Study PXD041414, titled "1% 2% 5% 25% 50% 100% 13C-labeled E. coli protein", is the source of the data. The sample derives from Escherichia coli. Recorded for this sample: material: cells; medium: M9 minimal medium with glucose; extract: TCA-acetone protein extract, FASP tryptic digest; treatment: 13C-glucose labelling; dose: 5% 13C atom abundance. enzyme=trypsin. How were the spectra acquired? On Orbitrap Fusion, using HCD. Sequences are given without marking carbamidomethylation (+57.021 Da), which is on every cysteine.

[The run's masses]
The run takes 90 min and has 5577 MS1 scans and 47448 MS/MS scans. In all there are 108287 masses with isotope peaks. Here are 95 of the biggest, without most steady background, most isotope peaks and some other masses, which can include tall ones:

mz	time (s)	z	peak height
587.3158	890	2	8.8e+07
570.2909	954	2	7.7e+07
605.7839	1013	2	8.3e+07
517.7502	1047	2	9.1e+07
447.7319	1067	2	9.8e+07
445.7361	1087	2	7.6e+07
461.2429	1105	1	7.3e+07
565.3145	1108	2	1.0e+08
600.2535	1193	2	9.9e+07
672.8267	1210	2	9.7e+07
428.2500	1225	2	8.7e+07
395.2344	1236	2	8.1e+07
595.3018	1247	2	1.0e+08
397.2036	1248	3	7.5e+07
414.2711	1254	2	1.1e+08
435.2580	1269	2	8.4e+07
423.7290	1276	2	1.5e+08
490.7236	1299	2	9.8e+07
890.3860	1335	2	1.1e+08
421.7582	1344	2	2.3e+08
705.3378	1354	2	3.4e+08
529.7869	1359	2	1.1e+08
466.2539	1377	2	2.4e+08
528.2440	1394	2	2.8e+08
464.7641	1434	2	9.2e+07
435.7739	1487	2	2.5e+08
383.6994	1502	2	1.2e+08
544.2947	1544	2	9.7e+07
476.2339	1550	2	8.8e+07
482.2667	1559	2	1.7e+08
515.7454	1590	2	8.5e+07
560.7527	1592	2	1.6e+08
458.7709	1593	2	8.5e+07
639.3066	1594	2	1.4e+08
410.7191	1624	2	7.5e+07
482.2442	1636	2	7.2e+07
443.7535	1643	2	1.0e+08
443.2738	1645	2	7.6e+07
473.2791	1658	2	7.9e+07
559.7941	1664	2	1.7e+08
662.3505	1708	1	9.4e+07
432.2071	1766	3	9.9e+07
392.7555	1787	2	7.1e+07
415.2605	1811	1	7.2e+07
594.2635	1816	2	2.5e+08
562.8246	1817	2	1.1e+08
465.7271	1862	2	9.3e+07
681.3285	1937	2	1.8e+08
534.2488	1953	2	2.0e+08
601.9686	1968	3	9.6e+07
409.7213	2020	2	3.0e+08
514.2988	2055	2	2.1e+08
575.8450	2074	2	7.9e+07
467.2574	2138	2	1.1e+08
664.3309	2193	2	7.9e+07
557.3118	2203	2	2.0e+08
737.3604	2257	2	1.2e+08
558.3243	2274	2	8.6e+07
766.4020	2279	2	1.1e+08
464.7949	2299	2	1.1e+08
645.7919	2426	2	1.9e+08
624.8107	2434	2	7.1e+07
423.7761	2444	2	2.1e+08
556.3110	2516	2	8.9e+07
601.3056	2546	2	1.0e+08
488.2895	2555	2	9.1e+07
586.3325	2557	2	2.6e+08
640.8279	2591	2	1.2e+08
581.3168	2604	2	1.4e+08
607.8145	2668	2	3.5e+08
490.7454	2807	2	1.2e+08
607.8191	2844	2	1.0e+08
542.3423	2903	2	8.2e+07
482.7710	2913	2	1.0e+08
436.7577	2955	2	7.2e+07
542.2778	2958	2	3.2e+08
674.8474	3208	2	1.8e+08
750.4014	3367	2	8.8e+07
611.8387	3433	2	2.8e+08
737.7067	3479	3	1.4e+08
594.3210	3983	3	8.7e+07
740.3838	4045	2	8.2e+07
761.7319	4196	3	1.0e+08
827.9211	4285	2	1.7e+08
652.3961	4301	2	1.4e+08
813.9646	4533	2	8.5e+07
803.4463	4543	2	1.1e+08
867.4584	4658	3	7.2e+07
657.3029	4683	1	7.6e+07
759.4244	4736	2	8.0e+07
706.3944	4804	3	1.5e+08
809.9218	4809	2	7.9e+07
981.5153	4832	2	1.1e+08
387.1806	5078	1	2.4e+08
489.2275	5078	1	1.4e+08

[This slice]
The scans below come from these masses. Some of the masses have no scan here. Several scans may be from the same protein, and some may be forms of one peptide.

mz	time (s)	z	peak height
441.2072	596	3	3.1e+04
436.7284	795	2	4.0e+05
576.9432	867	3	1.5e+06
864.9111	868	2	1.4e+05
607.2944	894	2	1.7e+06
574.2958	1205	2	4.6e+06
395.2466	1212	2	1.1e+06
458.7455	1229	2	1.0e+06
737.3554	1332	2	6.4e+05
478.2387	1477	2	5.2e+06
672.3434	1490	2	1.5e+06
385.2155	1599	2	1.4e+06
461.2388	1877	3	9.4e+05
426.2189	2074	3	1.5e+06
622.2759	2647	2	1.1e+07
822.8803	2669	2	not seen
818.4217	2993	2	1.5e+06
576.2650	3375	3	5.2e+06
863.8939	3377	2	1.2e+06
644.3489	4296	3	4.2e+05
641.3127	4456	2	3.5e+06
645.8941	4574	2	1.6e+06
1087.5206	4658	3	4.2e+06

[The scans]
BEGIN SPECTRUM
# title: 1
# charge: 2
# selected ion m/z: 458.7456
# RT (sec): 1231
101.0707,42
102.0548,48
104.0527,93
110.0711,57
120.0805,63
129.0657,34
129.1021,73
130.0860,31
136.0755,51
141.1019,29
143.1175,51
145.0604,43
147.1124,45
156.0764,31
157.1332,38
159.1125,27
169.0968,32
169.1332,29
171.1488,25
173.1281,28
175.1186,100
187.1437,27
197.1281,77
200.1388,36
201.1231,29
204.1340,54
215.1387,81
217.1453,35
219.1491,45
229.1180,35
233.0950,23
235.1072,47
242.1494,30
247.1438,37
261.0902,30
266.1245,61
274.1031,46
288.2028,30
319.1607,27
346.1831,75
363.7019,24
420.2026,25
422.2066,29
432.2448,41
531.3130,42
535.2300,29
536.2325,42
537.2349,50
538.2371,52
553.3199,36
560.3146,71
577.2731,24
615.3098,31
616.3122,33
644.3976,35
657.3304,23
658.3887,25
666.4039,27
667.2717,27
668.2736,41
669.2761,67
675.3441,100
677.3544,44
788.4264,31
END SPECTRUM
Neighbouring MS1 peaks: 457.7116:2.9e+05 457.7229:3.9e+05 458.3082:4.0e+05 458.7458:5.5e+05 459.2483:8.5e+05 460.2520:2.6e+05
Peak identities:
y1 175.1186
y3 346.1831
y5 560.3146
y6 675.3441
y7 788.4264
b2 129.0657
b3 242.1494
y6-H2O 657.3304
a2 101.0707
Proposed sequence: GALDTLGNR
Est. probability: 98%
Source protein: High frequency lysogenization protein HflD (hflD, Q8X736)

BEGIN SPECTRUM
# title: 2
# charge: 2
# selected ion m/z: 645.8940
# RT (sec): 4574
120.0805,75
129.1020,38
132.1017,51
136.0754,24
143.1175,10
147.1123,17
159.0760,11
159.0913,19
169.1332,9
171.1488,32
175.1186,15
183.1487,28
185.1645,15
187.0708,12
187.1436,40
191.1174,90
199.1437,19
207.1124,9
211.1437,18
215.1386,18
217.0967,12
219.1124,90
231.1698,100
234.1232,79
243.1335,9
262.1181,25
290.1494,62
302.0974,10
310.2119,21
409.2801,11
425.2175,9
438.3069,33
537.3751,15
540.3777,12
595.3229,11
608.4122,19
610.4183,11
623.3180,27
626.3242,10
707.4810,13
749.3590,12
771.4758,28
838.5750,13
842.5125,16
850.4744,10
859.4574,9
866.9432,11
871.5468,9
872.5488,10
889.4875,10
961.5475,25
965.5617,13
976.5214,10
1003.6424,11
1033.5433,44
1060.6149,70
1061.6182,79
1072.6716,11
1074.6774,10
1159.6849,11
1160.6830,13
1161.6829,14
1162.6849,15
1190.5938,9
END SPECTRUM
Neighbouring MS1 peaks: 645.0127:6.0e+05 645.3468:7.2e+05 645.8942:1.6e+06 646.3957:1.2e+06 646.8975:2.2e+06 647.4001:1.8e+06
Peak identities:
y1 132.1017
y2 231.1698
y5 540.3777
y8 838.5750
y10 1072.6716
b2 219.1124
b3 290.1494
b6 623.3180
b9 961.5475
b10 1060.6149
b11 1159.6849
a2 191.1174
a6 595.3229
internal VV-CO 171.1488
internal PI-CO 183.1487
internal VV 199.1437
internal PI 211.1437
internal PIV 310.2119
internal PIVV 409.2801
internal KPIV 438.3069
immonium F 120.0805
immonium Y 136.0754
b10 13C 1061.6182
b11 13C 1160.6830
b11 13C2 1161.6829
b11 13C3 1162.6849
Proposed sequence: AFAYGLKPIVVI
Est. probability: 99%
Source protein: Large ribosomal subunit assembly factor BipA (bipA, P0A3B3)

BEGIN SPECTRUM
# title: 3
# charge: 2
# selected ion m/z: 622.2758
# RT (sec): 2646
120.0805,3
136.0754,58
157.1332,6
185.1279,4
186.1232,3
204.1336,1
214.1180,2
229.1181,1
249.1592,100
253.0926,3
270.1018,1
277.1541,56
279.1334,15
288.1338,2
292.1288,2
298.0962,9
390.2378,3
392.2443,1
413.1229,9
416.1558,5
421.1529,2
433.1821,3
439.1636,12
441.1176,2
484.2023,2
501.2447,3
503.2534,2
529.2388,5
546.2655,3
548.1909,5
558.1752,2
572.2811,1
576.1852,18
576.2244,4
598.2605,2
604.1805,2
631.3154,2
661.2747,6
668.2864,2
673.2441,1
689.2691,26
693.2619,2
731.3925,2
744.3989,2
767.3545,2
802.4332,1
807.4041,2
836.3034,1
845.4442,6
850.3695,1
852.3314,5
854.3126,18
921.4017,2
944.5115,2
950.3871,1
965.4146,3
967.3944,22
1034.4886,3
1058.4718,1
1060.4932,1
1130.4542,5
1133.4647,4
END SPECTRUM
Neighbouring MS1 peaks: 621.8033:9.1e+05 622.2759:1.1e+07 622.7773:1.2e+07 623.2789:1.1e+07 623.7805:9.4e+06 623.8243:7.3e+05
Peak identities:
y2 279.1334
y3 439.1636
y4 576.2244
y6 854.3126
y7 967.3944
y7++ 484.2023
y8 1130.4542
b2 277.1541
b3 390.2378
b7 965.4146
y3-H2O 421.1529
y5-H2O 673.2441
y6-H2O 836.3034
a2 249.1592
internal DH 253.0926
internal HC-CO 270.1018
internal HC 298.0962
internal DHC 413.1229
internal YDH 416.1558
internal IYDH 529.2388
internal YDHC 576.1852
immonium Y 136.0754
Proposed sequence: LYIYDHCPY
Est. probability: 99%
Source protein: Glutaredoxin 2 (grxB, P0AC61)

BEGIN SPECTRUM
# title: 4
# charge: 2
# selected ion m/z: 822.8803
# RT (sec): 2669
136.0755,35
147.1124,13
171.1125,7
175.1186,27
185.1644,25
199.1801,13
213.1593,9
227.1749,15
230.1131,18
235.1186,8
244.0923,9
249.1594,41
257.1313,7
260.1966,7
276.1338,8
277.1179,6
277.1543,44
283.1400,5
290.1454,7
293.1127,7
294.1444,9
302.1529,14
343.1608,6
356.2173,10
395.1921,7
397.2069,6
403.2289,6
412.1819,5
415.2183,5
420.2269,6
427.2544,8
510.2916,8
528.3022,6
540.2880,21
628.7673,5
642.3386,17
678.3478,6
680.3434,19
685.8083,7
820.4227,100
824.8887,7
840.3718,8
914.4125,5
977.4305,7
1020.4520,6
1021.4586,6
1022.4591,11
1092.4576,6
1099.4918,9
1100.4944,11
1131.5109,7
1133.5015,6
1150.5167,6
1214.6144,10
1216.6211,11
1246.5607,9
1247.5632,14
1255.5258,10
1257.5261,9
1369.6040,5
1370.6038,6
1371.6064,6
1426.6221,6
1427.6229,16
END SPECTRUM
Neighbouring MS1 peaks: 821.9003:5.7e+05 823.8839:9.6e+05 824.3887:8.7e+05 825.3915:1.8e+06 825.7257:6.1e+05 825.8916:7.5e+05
Compared with scan 3, the neutral mass is about 401.21 Da heavier. Recurring here: scan 3's b2. Moved by the same mass: scan 3's y2 to 680.3434 (y5 here), y3 to 840.3718 (y6 here), y4 to 977.4305 (y7 here), y6 to 1255.5258 (y9 here).
Peak identities:
y1 147.1124
y2 260.1966
y3 420.2269
y5 680.3434
y6 840.3718
y7 977.4305
y8 1092.4576
y9 1255.5258
b2 277.1543
a2 249.1594
immonium Y 136.0755
Proposed sequence: LYIYDHCPYCLK
Est. probability: 99%
Source protein: Glutaredoxin 2 (grxB, P0AC61)

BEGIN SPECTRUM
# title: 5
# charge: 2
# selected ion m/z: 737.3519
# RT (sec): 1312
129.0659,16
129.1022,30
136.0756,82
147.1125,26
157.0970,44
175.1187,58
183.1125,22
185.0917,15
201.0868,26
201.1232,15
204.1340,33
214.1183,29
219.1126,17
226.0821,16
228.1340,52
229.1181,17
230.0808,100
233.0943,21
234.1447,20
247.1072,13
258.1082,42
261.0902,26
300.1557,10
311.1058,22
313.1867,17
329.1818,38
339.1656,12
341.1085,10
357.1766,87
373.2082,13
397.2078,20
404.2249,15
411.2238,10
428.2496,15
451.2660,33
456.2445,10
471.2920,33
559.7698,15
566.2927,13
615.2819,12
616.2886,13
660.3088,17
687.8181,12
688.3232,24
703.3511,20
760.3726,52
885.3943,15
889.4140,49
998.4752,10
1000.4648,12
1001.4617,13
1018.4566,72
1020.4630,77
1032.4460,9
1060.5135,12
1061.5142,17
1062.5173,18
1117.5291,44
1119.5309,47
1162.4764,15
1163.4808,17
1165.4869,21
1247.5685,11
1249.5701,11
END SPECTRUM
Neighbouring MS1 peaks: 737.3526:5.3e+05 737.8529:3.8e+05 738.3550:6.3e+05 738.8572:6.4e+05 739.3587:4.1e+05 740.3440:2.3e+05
Peak identities:
y1 175.1187
y3 451.2660
y4 566.2927
y5 703.3511
y6 760.3726
y7 889.4140
y8 1018.4566
y9 1117.5291
y12++ 687.8181
b2 157.0970
b3 228.1340
b4 357.1766
b5 456.2445
b4-H2O 339.1656
a2 129.1022
a4 329.1818
a5 428.2496
internal GA 129.0659
internal AE 201.0868
internal EV-CO 201.1232
internal EV 229.1181
internal GAE 258.1082
internal AEV 300.1557
immonium Y 136.0756
Proposed sequence: VGAEVEEGHDYIR
Est. probability: 99%
Source protein: 3-phosphoshikimate 1-carboxyvinyltransferase (aroA, P0A6D4)

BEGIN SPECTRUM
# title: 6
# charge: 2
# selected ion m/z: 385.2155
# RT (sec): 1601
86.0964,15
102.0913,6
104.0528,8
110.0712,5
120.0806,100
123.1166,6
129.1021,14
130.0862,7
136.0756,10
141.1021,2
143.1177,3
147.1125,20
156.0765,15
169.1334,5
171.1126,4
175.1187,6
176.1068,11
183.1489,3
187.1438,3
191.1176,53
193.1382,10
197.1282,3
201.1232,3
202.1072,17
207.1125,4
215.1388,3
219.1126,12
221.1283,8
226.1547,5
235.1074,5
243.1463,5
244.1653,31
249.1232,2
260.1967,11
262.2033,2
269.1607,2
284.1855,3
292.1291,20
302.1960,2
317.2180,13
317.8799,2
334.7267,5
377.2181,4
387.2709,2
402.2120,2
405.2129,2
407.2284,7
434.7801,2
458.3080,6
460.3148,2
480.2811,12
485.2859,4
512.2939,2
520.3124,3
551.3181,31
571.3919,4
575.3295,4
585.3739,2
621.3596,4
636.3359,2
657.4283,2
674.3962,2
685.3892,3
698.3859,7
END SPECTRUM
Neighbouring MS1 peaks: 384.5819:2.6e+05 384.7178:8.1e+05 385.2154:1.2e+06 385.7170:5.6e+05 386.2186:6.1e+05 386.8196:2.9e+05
Compared with scan 2, the neutral mass is about 521.36 Da lighter. Shared peaks include that scan's b2. Shifted by that mass: scan 2's y8 to 317.2180 (y3 here), y10 to 551.3181 (y5 here).
Peak identities:
y1 147.1125
y2 260.1967
y3 317.2180
y4 480.2811
y5 551.3181
y6 698.3859
b2 219.1126
y1-H2O 129.1021
y1-NH3 130.0862
a2 191.1176
internal GL-CO 143.1177
internal GL 171.1126
internal AY-CO 207.1125
internal AY 235.1074
internal AYG 292.1291
internal AYGL 405.2129
immonium L/I 86.0964
immonium F 120.0806
immonium Y 136.0756
Proposed sequence: AFAYGLK
Est. probability: 99%
Source protein: Large ribosomal subunit assembly factor BipA (bipA, P0A3B3)

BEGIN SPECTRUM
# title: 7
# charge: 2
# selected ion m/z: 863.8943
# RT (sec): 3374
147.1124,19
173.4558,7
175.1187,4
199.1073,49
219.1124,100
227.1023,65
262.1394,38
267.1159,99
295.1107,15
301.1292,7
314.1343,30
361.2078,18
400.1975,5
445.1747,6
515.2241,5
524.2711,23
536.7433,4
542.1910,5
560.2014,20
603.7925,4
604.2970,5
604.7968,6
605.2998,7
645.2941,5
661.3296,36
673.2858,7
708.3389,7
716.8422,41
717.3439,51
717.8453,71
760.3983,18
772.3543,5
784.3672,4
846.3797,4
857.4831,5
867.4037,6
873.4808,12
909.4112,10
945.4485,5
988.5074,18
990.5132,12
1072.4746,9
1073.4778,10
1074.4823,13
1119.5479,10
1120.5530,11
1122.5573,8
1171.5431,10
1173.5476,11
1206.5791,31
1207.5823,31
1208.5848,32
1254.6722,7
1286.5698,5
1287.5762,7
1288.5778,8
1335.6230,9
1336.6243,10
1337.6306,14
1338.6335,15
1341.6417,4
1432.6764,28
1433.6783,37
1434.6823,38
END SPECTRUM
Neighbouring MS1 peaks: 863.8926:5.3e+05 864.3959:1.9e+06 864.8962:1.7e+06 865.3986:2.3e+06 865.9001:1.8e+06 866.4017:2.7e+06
Peak identities:
y1 147.1124
y2 262.1394
y3 361.2078
y4 524.2711
y5 661.3296
y6 760.3983
y7 873.4808
y8 988.5074
y9 1119.5479
y10 1206.5791
y10++ 603.7925
y11 1335.6230
y12 1432.6764
y12++ 716.8422
b2 295.1107
a2 267.1159
internal PES 314.1343
internal VHY 400.1975
internal MPES 445.1747
internal HYVD 515.2241
internal PESMD 560.2014
internal PESMDI 673.2858
y10++ 13C 604.2970
y10++ 13C2 604.7968
y10++ 13C3 605.2998
y12++ 13C 717.3439
y12++ 13C2 717.8453
y9 13C 1120.5530
y10 13C 1207.5823
y10 13C2 1208.5848
y11 13C 1336.6243
y11 13C2 1337.6306
y11 13C3 1338.6335
y12 13C 1433.6783
y12 13C2 1434.6823
Proposed sequence: YMPESMDIVHYVDK
Est. probability: 99%
Source protein: Glutaredoxin 2 (grxB, P0AC61)

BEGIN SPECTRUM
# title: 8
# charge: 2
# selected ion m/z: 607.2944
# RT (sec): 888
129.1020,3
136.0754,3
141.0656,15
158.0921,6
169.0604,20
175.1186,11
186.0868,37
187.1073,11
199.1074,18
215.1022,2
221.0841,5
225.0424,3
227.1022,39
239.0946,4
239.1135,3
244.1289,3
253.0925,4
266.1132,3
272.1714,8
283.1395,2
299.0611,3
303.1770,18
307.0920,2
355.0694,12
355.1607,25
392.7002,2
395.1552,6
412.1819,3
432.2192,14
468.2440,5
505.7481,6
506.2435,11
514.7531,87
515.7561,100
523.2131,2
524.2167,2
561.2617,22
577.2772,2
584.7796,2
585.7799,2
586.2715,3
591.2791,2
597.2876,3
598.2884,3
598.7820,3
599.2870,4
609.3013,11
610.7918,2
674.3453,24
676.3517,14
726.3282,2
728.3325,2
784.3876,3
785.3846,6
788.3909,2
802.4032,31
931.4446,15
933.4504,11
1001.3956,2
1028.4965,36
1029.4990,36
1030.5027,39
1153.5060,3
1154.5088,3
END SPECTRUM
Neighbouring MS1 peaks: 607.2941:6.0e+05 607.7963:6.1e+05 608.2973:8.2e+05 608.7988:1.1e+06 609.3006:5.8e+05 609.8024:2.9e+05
Peak identities:
y1 175.1186
y2 303.1770
y3 432.2192
y4 561.2617
y5 674.3453
y6 802.4032
y7 931.4446
y8 1028.4965
y8++ 514.7531
b2 186.0868
b3 283.1395
b4 412.1819
y6-H2O 784.3876
y6-NH3 785.3846
y6-H2O++ 392.7002
y8-H2O++ 505.7481
y8-NH3++ 506.2435
b2-NH3 169.0604
b3-NH3 266.1132
b4-NH3 395.1552
b5-NH3 523.2131
a2 158.0921
prec-H2O++ 598.2884
prec-NH3++ 598.7820
internal PE-CO 199.1074
internal PE 227.1022
internal PEQ 355.1607
internal PEQL 468.2440
internal PEQLE 597.2876
internal PEQLEE 726.3282
prec-NH3++ 13C 599.2870
y8 13C 1029.4990
y8 13C2 1030.5027
Proposed sequence: ANPEQLEEQR
Est. probability: 99%
Source protein: Regulator of ribonuclease activity B (rraB, P0AF91)

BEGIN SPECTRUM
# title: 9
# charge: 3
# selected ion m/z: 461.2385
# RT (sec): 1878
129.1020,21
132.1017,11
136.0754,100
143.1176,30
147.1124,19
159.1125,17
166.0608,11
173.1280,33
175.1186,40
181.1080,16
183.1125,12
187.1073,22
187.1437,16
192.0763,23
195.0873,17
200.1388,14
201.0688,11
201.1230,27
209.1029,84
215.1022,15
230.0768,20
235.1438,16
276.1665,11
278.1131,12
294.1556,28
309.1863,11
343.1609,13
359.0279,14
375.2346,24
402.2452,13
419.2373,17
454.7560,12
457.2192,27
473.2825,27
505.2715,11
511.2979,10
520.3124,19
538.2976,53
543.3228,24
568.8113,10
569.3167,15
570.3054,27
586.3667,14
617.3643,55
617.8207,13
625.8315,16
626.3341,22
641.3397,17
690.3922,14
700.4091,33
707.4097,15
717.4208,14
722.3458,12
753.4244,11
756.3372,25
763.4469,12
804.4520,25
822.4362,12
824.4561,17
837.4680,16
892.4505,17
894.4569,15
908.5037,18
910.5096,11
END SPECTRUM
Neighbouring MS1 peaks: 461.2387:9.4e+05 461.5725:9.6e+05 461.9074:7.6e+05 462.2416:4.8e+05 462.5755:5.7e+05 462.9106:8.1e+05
Peak identities:
y1 175.1186
y3 402.2452
y4 473.2825
y5 586.3667
y6 700.4091
y7 837.4680
y7++ 419.2373
y8 908.5037
y8++ 454.7560
y9++ 511.2979
y10++ 568.8113
y11++ 625.8315
y10++ 13C 569.3167
y11++ 13C 626.3341
Proposed sequence: MNDIAHNLAQVR
Est. probability: 99%
Source protein: Pyridoxal phosphate homeostasis protein (yggS, P67082)

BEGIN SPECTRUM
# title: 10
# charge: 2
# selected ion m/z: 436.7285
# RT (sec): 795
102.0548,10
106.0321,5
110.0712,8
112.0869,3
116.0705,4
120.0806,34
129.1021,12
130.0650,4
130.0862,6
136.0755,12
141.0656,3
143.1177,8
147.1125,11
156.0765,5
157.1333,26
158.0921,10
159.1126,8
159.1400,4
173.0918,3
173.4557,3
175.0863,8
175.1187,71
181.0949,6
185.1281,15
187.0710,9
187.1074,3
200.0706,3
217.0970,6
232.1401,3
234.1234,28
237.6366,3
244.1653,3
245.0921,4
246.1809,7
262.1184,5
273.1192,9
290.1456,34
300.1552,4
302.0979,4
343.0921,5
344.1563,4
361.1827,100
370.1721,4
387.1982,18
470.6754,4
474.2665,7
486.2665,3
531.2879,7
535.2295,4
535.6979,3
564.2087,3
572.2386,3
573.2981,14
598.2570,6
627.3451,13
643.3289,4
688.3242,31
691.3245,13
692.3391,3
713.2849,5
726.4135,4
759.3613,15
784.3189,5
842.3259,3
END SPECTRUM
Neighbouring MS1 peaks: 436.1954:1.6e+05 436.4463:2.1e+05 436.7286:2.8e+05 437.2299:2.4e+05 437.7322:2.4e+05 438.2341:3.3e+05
Peak identities:
y1 175.1187
y2 290.1456
y3 387.1982
y4 486.2665
y5 573.2981
y6 688.3242
y7 759.3613
b2 185.1281
b3 300.1552
y1-NH3 158.0921
y2-NH3 273.1192
y3-NH3 370.1721
a2 157.1333
immonium R-NH3 112.0869
Proposed sequence: LADSVPDR
Est. probability: 99%
Source protein: Glutathione S-transferase GstA (gstA, P0A9D3)

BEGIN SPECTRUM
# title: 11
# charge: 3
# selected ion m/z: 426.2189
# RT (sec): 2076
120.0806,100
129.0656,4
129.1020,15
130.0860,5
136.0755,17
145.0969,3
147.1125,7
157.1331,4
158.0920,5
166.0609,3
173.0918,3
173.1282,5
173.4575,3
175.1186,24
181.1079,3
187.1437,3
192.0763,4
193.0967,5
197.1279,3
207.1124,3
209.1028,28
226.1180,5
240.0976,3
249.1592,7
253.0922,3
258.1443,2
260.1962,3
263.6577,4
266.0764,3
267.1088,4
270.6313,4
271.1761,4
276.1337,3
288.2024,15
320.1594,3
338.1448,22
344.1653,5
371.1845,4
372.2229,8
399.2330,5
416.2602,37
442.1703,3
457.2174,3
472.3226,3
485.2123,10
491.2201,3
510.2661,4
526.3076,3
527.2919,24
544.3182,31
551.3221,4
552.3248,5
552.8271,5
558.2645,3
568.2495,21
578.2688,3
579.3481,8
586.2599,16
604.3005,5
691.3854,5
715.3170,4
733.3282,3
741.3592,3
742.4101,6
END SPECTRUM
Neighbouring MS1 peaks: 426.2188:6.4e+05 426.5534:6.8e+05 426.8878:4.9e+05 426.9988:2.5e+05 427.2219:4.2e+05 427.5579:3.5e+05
Peak identities:
y1 175.1186
y2 288.2024
y3 416.2602
y4 544.3182
y5 691.3854
b2 209.1028
b3 338.1448
b4 485.2123
b5 586.2599
b6 733.3282
y1-NH3 158.0920
y2-NH3 271.1761
y3-NH3 399.2330
y4-H2O 526.3076
y4-NH3 527.2919
b5-H2O 568.2495
b6-H2O 715.3170
a2 181.1079
a4 457.2174
a5 558.2645
internal HE 267.1088
internal FQ 276.1337
immonium F 120.0806
Proposed sequence: AHEFTFQQLR
Est. probability: 99%
Source protein: Dihydroorotate dehydrogenase (quinone) (pyrD, P0A7E2)

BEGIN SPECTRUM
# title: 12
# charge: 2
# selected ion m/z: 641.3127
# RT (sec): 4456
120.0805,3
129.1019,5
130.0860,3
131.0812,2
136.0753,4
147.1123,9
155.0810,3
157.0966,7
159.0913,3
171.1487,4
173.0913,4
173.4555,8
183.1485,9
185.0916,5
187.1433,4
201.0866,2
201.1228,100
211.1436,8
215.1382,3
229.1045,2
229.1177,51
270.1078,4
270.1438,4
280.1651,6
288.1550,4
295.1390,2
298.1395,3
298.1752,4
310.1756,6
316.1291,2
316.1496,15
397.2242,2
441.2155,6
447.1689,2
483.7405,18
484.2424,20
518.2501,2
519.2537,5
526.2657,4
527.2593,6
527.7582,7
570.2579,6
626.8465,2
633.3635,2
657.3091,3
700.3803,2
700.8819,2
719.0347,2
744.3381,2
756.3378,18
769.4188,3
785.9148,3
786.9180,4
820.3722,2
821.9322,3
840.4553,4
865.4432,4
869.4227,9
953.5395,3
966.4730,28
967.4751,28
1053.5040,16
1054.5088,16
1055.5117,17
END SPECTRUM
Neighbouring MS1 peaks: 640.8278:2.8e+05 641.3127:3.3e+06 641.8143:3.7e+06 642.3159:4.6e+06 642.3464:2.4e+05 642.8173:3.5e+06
Peak identities:
y1 147.1123
y2 310.1756
y3 441.2155
y4 570.2579
y5 756.3378
y6 869.4227
y7 966.4730
y7++ 483.7405
y8 1053.5040
y8++ 527.2593
b2 229.1177
b3 316.1496
y1-H2O 129.1019
y1-NH3 130.0860
y8-H2O++ 518.2501
b3-H2O 298.1395
a2 201.1228
a3 288.1550
internal SP-CO 157.0966
internal PL-CO 183.1485
internal SP 185.0916
internal PL 211.1436
internal LSP-H2O 280.1651
internal LSP 298.1752
internal WE 316.1291
internal PLW 397.2242
internal WEM 447.1689
internal PLWE 526.2657
internal PLWEM 657.3091
internal PLWEMY 820.3722
immonium Y 136.0753
immonium W 159.0913
y7++ 13C 484.2424
y8++ 13C 527.7582
y7 13C 967.4751
y8 13C 1054.5088
y8 13C2 1055.5117
Proposed sequence: DLSPLWEMYK
Est. probability: 99%
Source protein: Cysteine desulfurase IscS (iscS, P0A6B9)

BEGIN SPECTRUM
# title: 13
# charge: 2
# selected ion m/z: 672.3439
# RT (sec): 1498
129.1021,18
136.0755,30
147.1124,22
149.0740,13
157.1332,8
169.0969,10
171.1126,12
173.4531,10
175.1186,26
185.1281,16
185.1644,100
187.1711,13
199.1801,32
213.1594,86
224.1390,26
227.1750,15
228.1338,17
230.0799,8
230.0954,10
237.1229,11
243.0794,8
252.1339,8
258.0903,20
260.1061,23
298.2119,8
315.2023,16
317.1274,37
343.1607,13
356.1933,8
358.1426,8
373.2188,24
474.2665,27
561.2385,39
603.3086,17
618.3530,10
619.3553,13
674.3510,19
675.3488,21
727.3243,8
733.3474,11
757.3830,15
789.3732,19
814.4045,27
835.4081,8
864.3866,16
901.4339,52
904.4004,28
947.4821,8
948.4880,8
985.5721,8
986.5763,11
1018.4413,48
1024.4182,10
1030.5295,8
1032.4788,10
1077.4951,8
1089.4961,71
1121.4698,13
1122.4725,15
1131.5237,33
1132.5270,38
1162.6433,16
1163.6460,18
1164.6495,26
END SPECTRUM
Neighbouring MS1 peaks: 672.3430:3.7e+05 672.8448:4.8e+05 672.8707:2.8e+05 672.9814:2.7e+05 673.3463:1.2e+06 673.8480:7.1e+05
Peak identities:
y1 175.1186
y3 373.2188
y4 474.2665
y5 603.3086
y6 674.3510
y7 789.3732
y8 904.4004
y9 1018.4413
y10 1131.5237
b2 213.1594
y3-NH3 356.1933
a2 185.1644
internal LND 343.1607
y10 13C 1132.5270
Proposed sequence: VLLNDDAETPTR
Est. probability: 99%
Source protein: Glutaredoxin 2 (grxB, P0AC61)

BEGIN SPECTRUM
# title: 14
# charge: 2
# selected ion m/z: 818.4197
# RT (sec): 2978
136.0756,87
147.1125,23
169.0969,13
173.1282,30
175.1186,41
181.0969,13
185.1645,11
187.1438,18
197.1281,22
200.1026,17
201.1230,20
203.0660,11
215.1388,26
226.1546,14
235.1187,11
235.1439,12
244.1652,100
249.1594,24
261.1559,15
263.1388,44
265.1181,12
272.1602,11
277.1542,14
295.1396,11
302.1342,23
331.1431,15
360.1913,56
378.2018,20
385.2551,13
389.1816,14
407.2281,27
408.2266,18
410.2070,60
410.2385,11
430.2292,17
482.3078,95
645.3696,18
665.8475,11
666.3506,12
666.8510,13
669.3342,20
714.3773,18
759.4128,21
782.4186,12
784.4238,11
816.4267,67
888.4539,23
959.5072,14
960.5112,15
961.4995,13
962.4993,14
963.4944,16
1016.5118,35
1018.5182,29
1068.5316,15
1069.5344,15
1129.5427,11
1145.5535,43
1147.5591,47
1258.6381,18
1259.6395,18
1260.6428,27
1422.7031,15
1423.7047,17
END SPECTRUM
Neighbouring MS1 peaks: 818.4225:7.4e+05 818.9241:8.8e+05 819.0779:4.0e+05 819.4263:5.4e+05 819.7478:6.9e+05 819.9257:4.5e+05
Peak identities:
y1 175.1186
y3 385.2551
y4 482.3078
y5 645.3696
y6 759.4128
y7 888.4539
y8 1016.5118
y9 1145.5535
y10 1258.6381
b2 215.1388
b3 378.2018
b2-H2O 197.1281
b3-H2O 360.1913
a2 187.1438
immonium Y 136.0756
y10 13C 1259.6395
y10 13C2 1260.6428
Proposed sequence: ITYLEQENYPPLR
Est. probability: 99%
Source protein: 3-phosphoshikimate 1-carboxyvinyltransferase (aroA, P0A6D4)

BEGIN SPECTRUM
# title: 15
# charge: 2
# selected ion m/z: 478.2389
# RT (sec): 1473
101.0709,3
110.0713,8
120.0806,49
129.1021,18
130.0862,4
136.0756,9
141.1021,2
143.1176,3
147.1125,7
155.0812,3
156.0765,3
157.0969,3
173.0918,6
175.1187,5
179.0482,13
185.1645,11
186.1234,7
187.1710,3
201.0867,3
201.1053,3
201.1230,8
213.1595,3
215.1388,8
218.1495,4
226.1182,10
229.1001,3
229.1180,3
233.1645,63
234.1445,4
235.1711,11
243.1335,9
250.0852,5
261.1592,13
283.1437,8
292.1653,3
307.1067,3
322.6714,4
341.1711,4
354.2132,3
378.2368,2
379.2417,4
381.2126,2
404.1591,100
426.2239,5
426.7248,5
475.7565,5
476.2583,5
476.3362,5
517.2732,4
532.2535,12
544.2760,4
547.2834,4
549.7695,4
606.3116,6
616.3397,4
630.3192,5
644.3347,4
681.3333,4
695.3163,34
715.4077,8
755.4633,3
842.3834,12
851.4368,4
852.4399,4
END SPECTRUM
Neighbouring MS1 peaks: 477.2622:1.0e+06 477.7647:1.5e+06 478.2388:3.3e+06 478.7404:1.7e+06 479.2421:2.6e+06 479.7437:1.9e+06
Peak identities:
y1 179.0482
y2 250.0852
y3 307.1067
y4 404.1591
y5 532.2535
y6 695.3163
y7 842.3834
b2 261.1592
a2 233.1645
internal PG 155.0812
internal PGA 226.1182
internal YK 292.1653
internal KPGA 354.2132
immonium F 120.0806
immonium Y 136.0756
Proposed sequence: LFYKPGAC
Est. probability: 99%
Source protein: Glutathione S-transferase GstA (gstA, P0A9D3)

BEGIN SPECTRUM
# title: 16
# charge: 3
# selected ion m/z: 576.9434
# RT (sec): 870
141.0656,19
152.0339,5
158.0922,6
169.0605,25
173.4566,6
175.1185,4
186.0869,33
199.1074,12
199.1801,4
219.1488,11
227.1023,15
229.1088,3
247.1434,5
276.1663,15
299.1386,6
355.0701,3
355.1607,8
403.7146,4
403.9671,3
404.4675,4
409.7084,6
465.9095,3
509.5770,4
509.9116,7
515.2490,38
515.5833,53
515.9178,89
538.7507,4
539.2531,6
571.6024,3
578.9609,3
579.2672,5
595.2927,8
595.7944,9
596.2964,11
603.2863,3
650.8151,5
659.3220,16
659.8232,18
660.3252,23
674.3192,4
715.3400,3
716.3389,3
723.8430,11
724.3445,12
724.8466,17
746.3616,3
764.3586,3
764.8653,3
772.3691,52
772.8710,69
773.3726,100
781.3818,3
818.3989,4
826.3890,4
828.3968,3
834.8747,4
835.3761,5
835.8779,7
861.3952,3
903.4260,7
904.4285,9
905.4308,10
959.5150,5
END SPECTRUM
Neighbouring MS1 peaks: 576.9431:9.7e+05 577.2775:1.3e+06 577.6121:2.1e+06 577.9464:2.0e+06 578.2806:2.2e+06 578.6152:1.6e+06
Relative to scan 8, the neutral mass is about 515.23 Da heavier. The peaks in common include that scan's b2 and y1. Moved by the same mass, divided by the ion's charge: scan 8's y8++ to 772.3691 (y12++ here).
Peak identities:
y1 175.1185
y2 276.1663
y6++ 409.7084
y8++ 538.7507
y9++ 595.2927
y10++ 659.3220
y11++ 723.8430
y12++ 772.3691
y12+++ 515.2490
b2 186.0869
y10-NH3++ 650.8151
b2-NH3 169.0605
b7-H2O 764.3586
a2 158.0922
internal PEQ 355.1607
y12+++ 13C 515.5833
y12+++ 13C2 515.9178
y9++ 13C 595.7944
y9++ 13C2 596.2964
y10++ 13C 659.8232
y10++ 13C2 660.3252
y11++ 13C 724.3445
y11++ 13C2 724.8466
y12++ 13C 772.8710
y12++ 13C2 773.3726
Proposed sequence: ANPEQLEEQREETR
Est. probability: 99%
Source protein: Regulator of ribonuclease activity B (rraB, P0AF91)

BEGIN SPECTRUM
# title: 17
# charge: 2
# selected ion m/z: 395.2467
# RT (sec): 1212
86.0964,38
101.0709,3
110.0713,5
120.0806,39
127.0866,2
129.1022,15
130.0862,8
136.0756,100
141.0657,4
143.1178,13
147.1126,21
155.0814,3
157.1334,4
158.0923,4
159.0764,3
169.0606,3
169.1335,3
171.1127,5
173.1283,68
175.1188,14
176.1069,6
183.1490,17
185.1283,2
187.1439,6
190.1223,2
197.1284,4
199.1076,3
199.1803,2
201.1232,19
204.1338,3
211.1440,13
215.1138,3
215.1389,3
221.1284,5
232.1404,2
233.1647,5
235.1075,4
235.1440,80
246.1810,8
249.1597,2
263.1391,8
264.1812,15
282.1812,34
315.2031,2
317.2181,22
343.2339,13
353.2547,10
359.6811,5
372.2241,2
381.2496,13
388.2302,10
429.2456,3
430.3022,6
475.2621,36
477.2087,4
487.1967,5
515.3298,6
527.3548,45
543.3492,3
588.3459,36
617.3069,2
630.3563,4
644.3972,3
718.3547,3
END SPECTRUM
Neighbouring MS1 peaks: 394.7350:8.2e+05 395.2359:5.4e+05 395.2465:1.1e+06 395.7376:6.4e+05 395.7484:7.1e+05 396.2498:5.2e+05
Peak identities:
y1 147.1126
y2 246.1810
y3 317.2181
y4 430.3022
y5 527.3548
y5++ 264.1812
b2 263.1391
y1-H2O 129.1022
y1-NH3 130.0862
a2 235.1440
internal AV-CO 143.1178
internal IA-CO 157.1334
internal VP-CO 169.1335
internal AV 171.1127
internal PI-CO 183.1490
internal IA 185.1283
internal VP 197.1284
internal PI 211.1440
internal PIA 282.1812
internal VPIA 381.2496
immonium L/I 86.0964
immonium Y 136.0756
Proposed sequence: YVPIAVK
Est. probability: 98%
Source protein: Dihydroorotate dehydrogenase (quinone) (pyrD, P0A7E2)

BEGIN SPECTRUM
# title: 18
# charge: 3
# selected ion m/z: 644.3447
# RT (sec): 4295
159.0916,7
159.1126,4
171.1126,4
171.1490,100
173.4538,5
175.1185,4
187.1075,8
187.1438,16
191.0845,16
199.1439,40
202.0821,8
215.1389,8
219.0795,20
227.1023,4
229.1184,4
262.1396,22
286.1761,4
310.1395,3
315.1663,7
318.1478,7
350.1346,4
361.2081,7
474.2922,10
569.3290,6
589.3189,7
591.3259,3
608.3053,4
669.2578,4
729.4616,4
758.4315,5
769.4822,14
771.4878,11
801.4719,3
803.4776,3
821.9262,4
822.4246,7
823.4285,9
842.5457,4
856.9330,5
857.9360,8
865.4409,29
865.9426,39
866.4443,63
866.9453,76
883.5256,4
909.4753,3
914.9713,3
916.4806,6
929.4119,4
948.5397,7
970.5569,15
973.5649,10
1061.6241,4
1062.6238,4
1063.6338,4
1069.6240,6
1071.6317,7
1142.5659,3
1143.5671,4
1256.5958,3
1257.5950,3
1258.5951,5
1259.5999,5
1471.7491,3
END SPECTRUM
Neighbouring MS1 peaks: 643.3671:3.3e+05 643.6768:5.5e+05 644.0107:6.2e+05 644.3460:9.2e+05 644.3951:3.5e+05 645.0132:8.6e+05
Peak identities: none
Proposed sequence: not identified
A peptide near this m/z would explain some peaks: VVSGGTDNHLFLVDLVDK (3+), giving b2 199.1439, y2 262.1396, b3 286.1761, y3 361.2081, y4 474.2922, y5 589.3189, y7 801.4719, y8 948.5397, y9 1061.6241

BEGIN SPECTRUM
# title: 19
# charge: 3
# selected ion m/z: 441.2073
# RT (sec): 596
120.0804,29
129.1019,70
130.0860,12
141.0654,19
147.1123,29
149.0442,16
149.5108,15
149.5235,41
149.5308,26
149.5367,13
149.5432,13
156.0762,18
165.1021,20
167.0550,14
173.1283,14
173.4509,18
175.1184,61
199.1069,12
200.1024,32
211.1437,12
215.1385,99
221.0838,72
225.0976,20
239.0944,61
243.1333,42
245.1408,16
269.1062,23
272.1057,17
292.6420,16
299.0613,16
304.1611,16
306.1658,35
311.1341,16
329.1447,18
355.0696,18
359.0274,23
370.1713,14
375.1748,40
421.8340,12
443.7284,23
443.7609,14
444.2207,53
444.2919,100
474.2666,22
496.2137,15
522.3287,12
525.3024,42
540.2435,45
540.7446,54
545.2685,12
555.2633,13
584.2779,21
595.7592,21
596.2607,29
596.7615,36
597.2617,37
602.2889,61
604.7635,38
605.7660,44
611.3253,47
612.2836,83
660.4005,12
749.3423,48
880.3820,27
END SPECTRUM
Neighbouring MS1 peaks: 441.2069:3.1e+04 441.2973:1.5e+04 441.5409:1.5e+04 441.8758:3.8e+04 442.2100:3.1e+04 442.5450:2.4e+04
Peak identities:
y1 175.1184
y2 304.1611
y5 555.2633
y6 612.2836
y7 749.3423
y7++ 375.1748
y8 880.3820
y10++ 540.2435
y11++ 604.7635
b2 243.1333
y9-NH3++ 496.2137
y11-H2O++ 595.7592
a2 215.1385
internal EAQ-H2O 311.1341
internal EAQ 329.1447
y10++ 13C 540.7446
y11-H2O++ 13C 596.2607
y11-H2O++ 13C2 596.7615
y11-H2O++ 13C3 597.2617
Proposed sequence: IEAQMHGGGHER
Est. probability: 99%
Source protein: Cysteine desulfurase IscS (iscS, P0A6B9)

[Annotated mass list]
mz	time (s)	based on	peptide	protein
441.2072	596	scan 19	IEAQMHGGGHER	iscS
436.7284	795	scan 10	LADSVPDR	gstA
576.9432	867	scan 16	ANPEQLEEQREETR	rraB
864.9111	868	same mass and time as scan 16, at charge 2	ANPEQLEEQREETR	rraB
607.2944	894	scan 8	ANPEQLEEQR	rraB
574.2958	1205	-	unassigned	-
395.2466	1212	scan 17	YVPIAVK	pyrD
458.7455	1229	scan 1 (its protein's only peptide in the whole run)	GALDTLGNR	hflD (rests on one peptide)
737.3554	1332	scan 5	VGAEVEEGHDYIR	aroA
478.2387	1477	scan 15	LFYKPGAC	gstA
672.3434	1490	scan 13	VLLNDDAETPTR	grxB
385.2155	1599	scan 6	AFAYGLK	bipA
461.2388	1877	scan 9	MNDIAHNLAQVR	yggS
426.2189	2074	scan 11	AHEFTFQQLR	pyrD
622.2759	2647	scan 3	LYIYDHCPY	grxB
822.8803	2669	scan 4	LYIYDHCPYCLK	grxB
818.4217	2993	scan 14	ITYLEQENYPPLR	aroA
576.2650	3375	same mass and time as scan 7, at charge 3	YMPESMDIVHYVDK	grxB
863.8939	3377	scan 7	YMPESMDIVHYVDK	grxB
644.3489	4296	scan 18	unassigned	-
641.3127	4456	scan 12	DLSPLWEMYK	iscS
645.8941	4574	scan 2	AFAYGLKPIVVI	bipA
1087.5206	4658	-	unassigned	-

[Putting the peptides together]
- Scans 2 and 6: 2 peptides of Large ribosomal subunit assembly factor BipA (bipA, P0A3B3). These scans cover residues 116-127 of its 607 residues.
- Scans 3, 4, 7 and 13: 4 peptides of Glutaredoxin 2 (grxB, P0AC61). These scans cover residues 3-14, 30-41 and 58-71 of its 215 residues.
- Scans 5 and 14: 2 peptides of 3-phosphoshikimate 1-carboxyvinyltransferase (aroA, P0A6D4). These scans cover residues 140-152 and 355-367 of its 427 residues.
- Scans 8 and 16: 2 peptides of Regulator of ribonuclease activity B (rraB, P0AF91). These scans cover residues 2-15 of its 138 residues.
- Scans 10 and 15: 2 peptides of Glutathione S-transferase GstA (gstA, P0A9D3). These scans cover residues 3-10 and 73-80 of its 201 residues.
- Scans 11 and 17: 2 peptides of Dihydroorotate dehydrogenase (quinone) (pyrD, P0A7E2). These scans cover residues 18-27 and 211-217 of its 336 residues.
- Scans 12 and 19: 2 peptides of Cysteine desulfurase IscS (iscS, P0A6B9). These scans cover residues 226-237 and 382-391 of its 404 residues.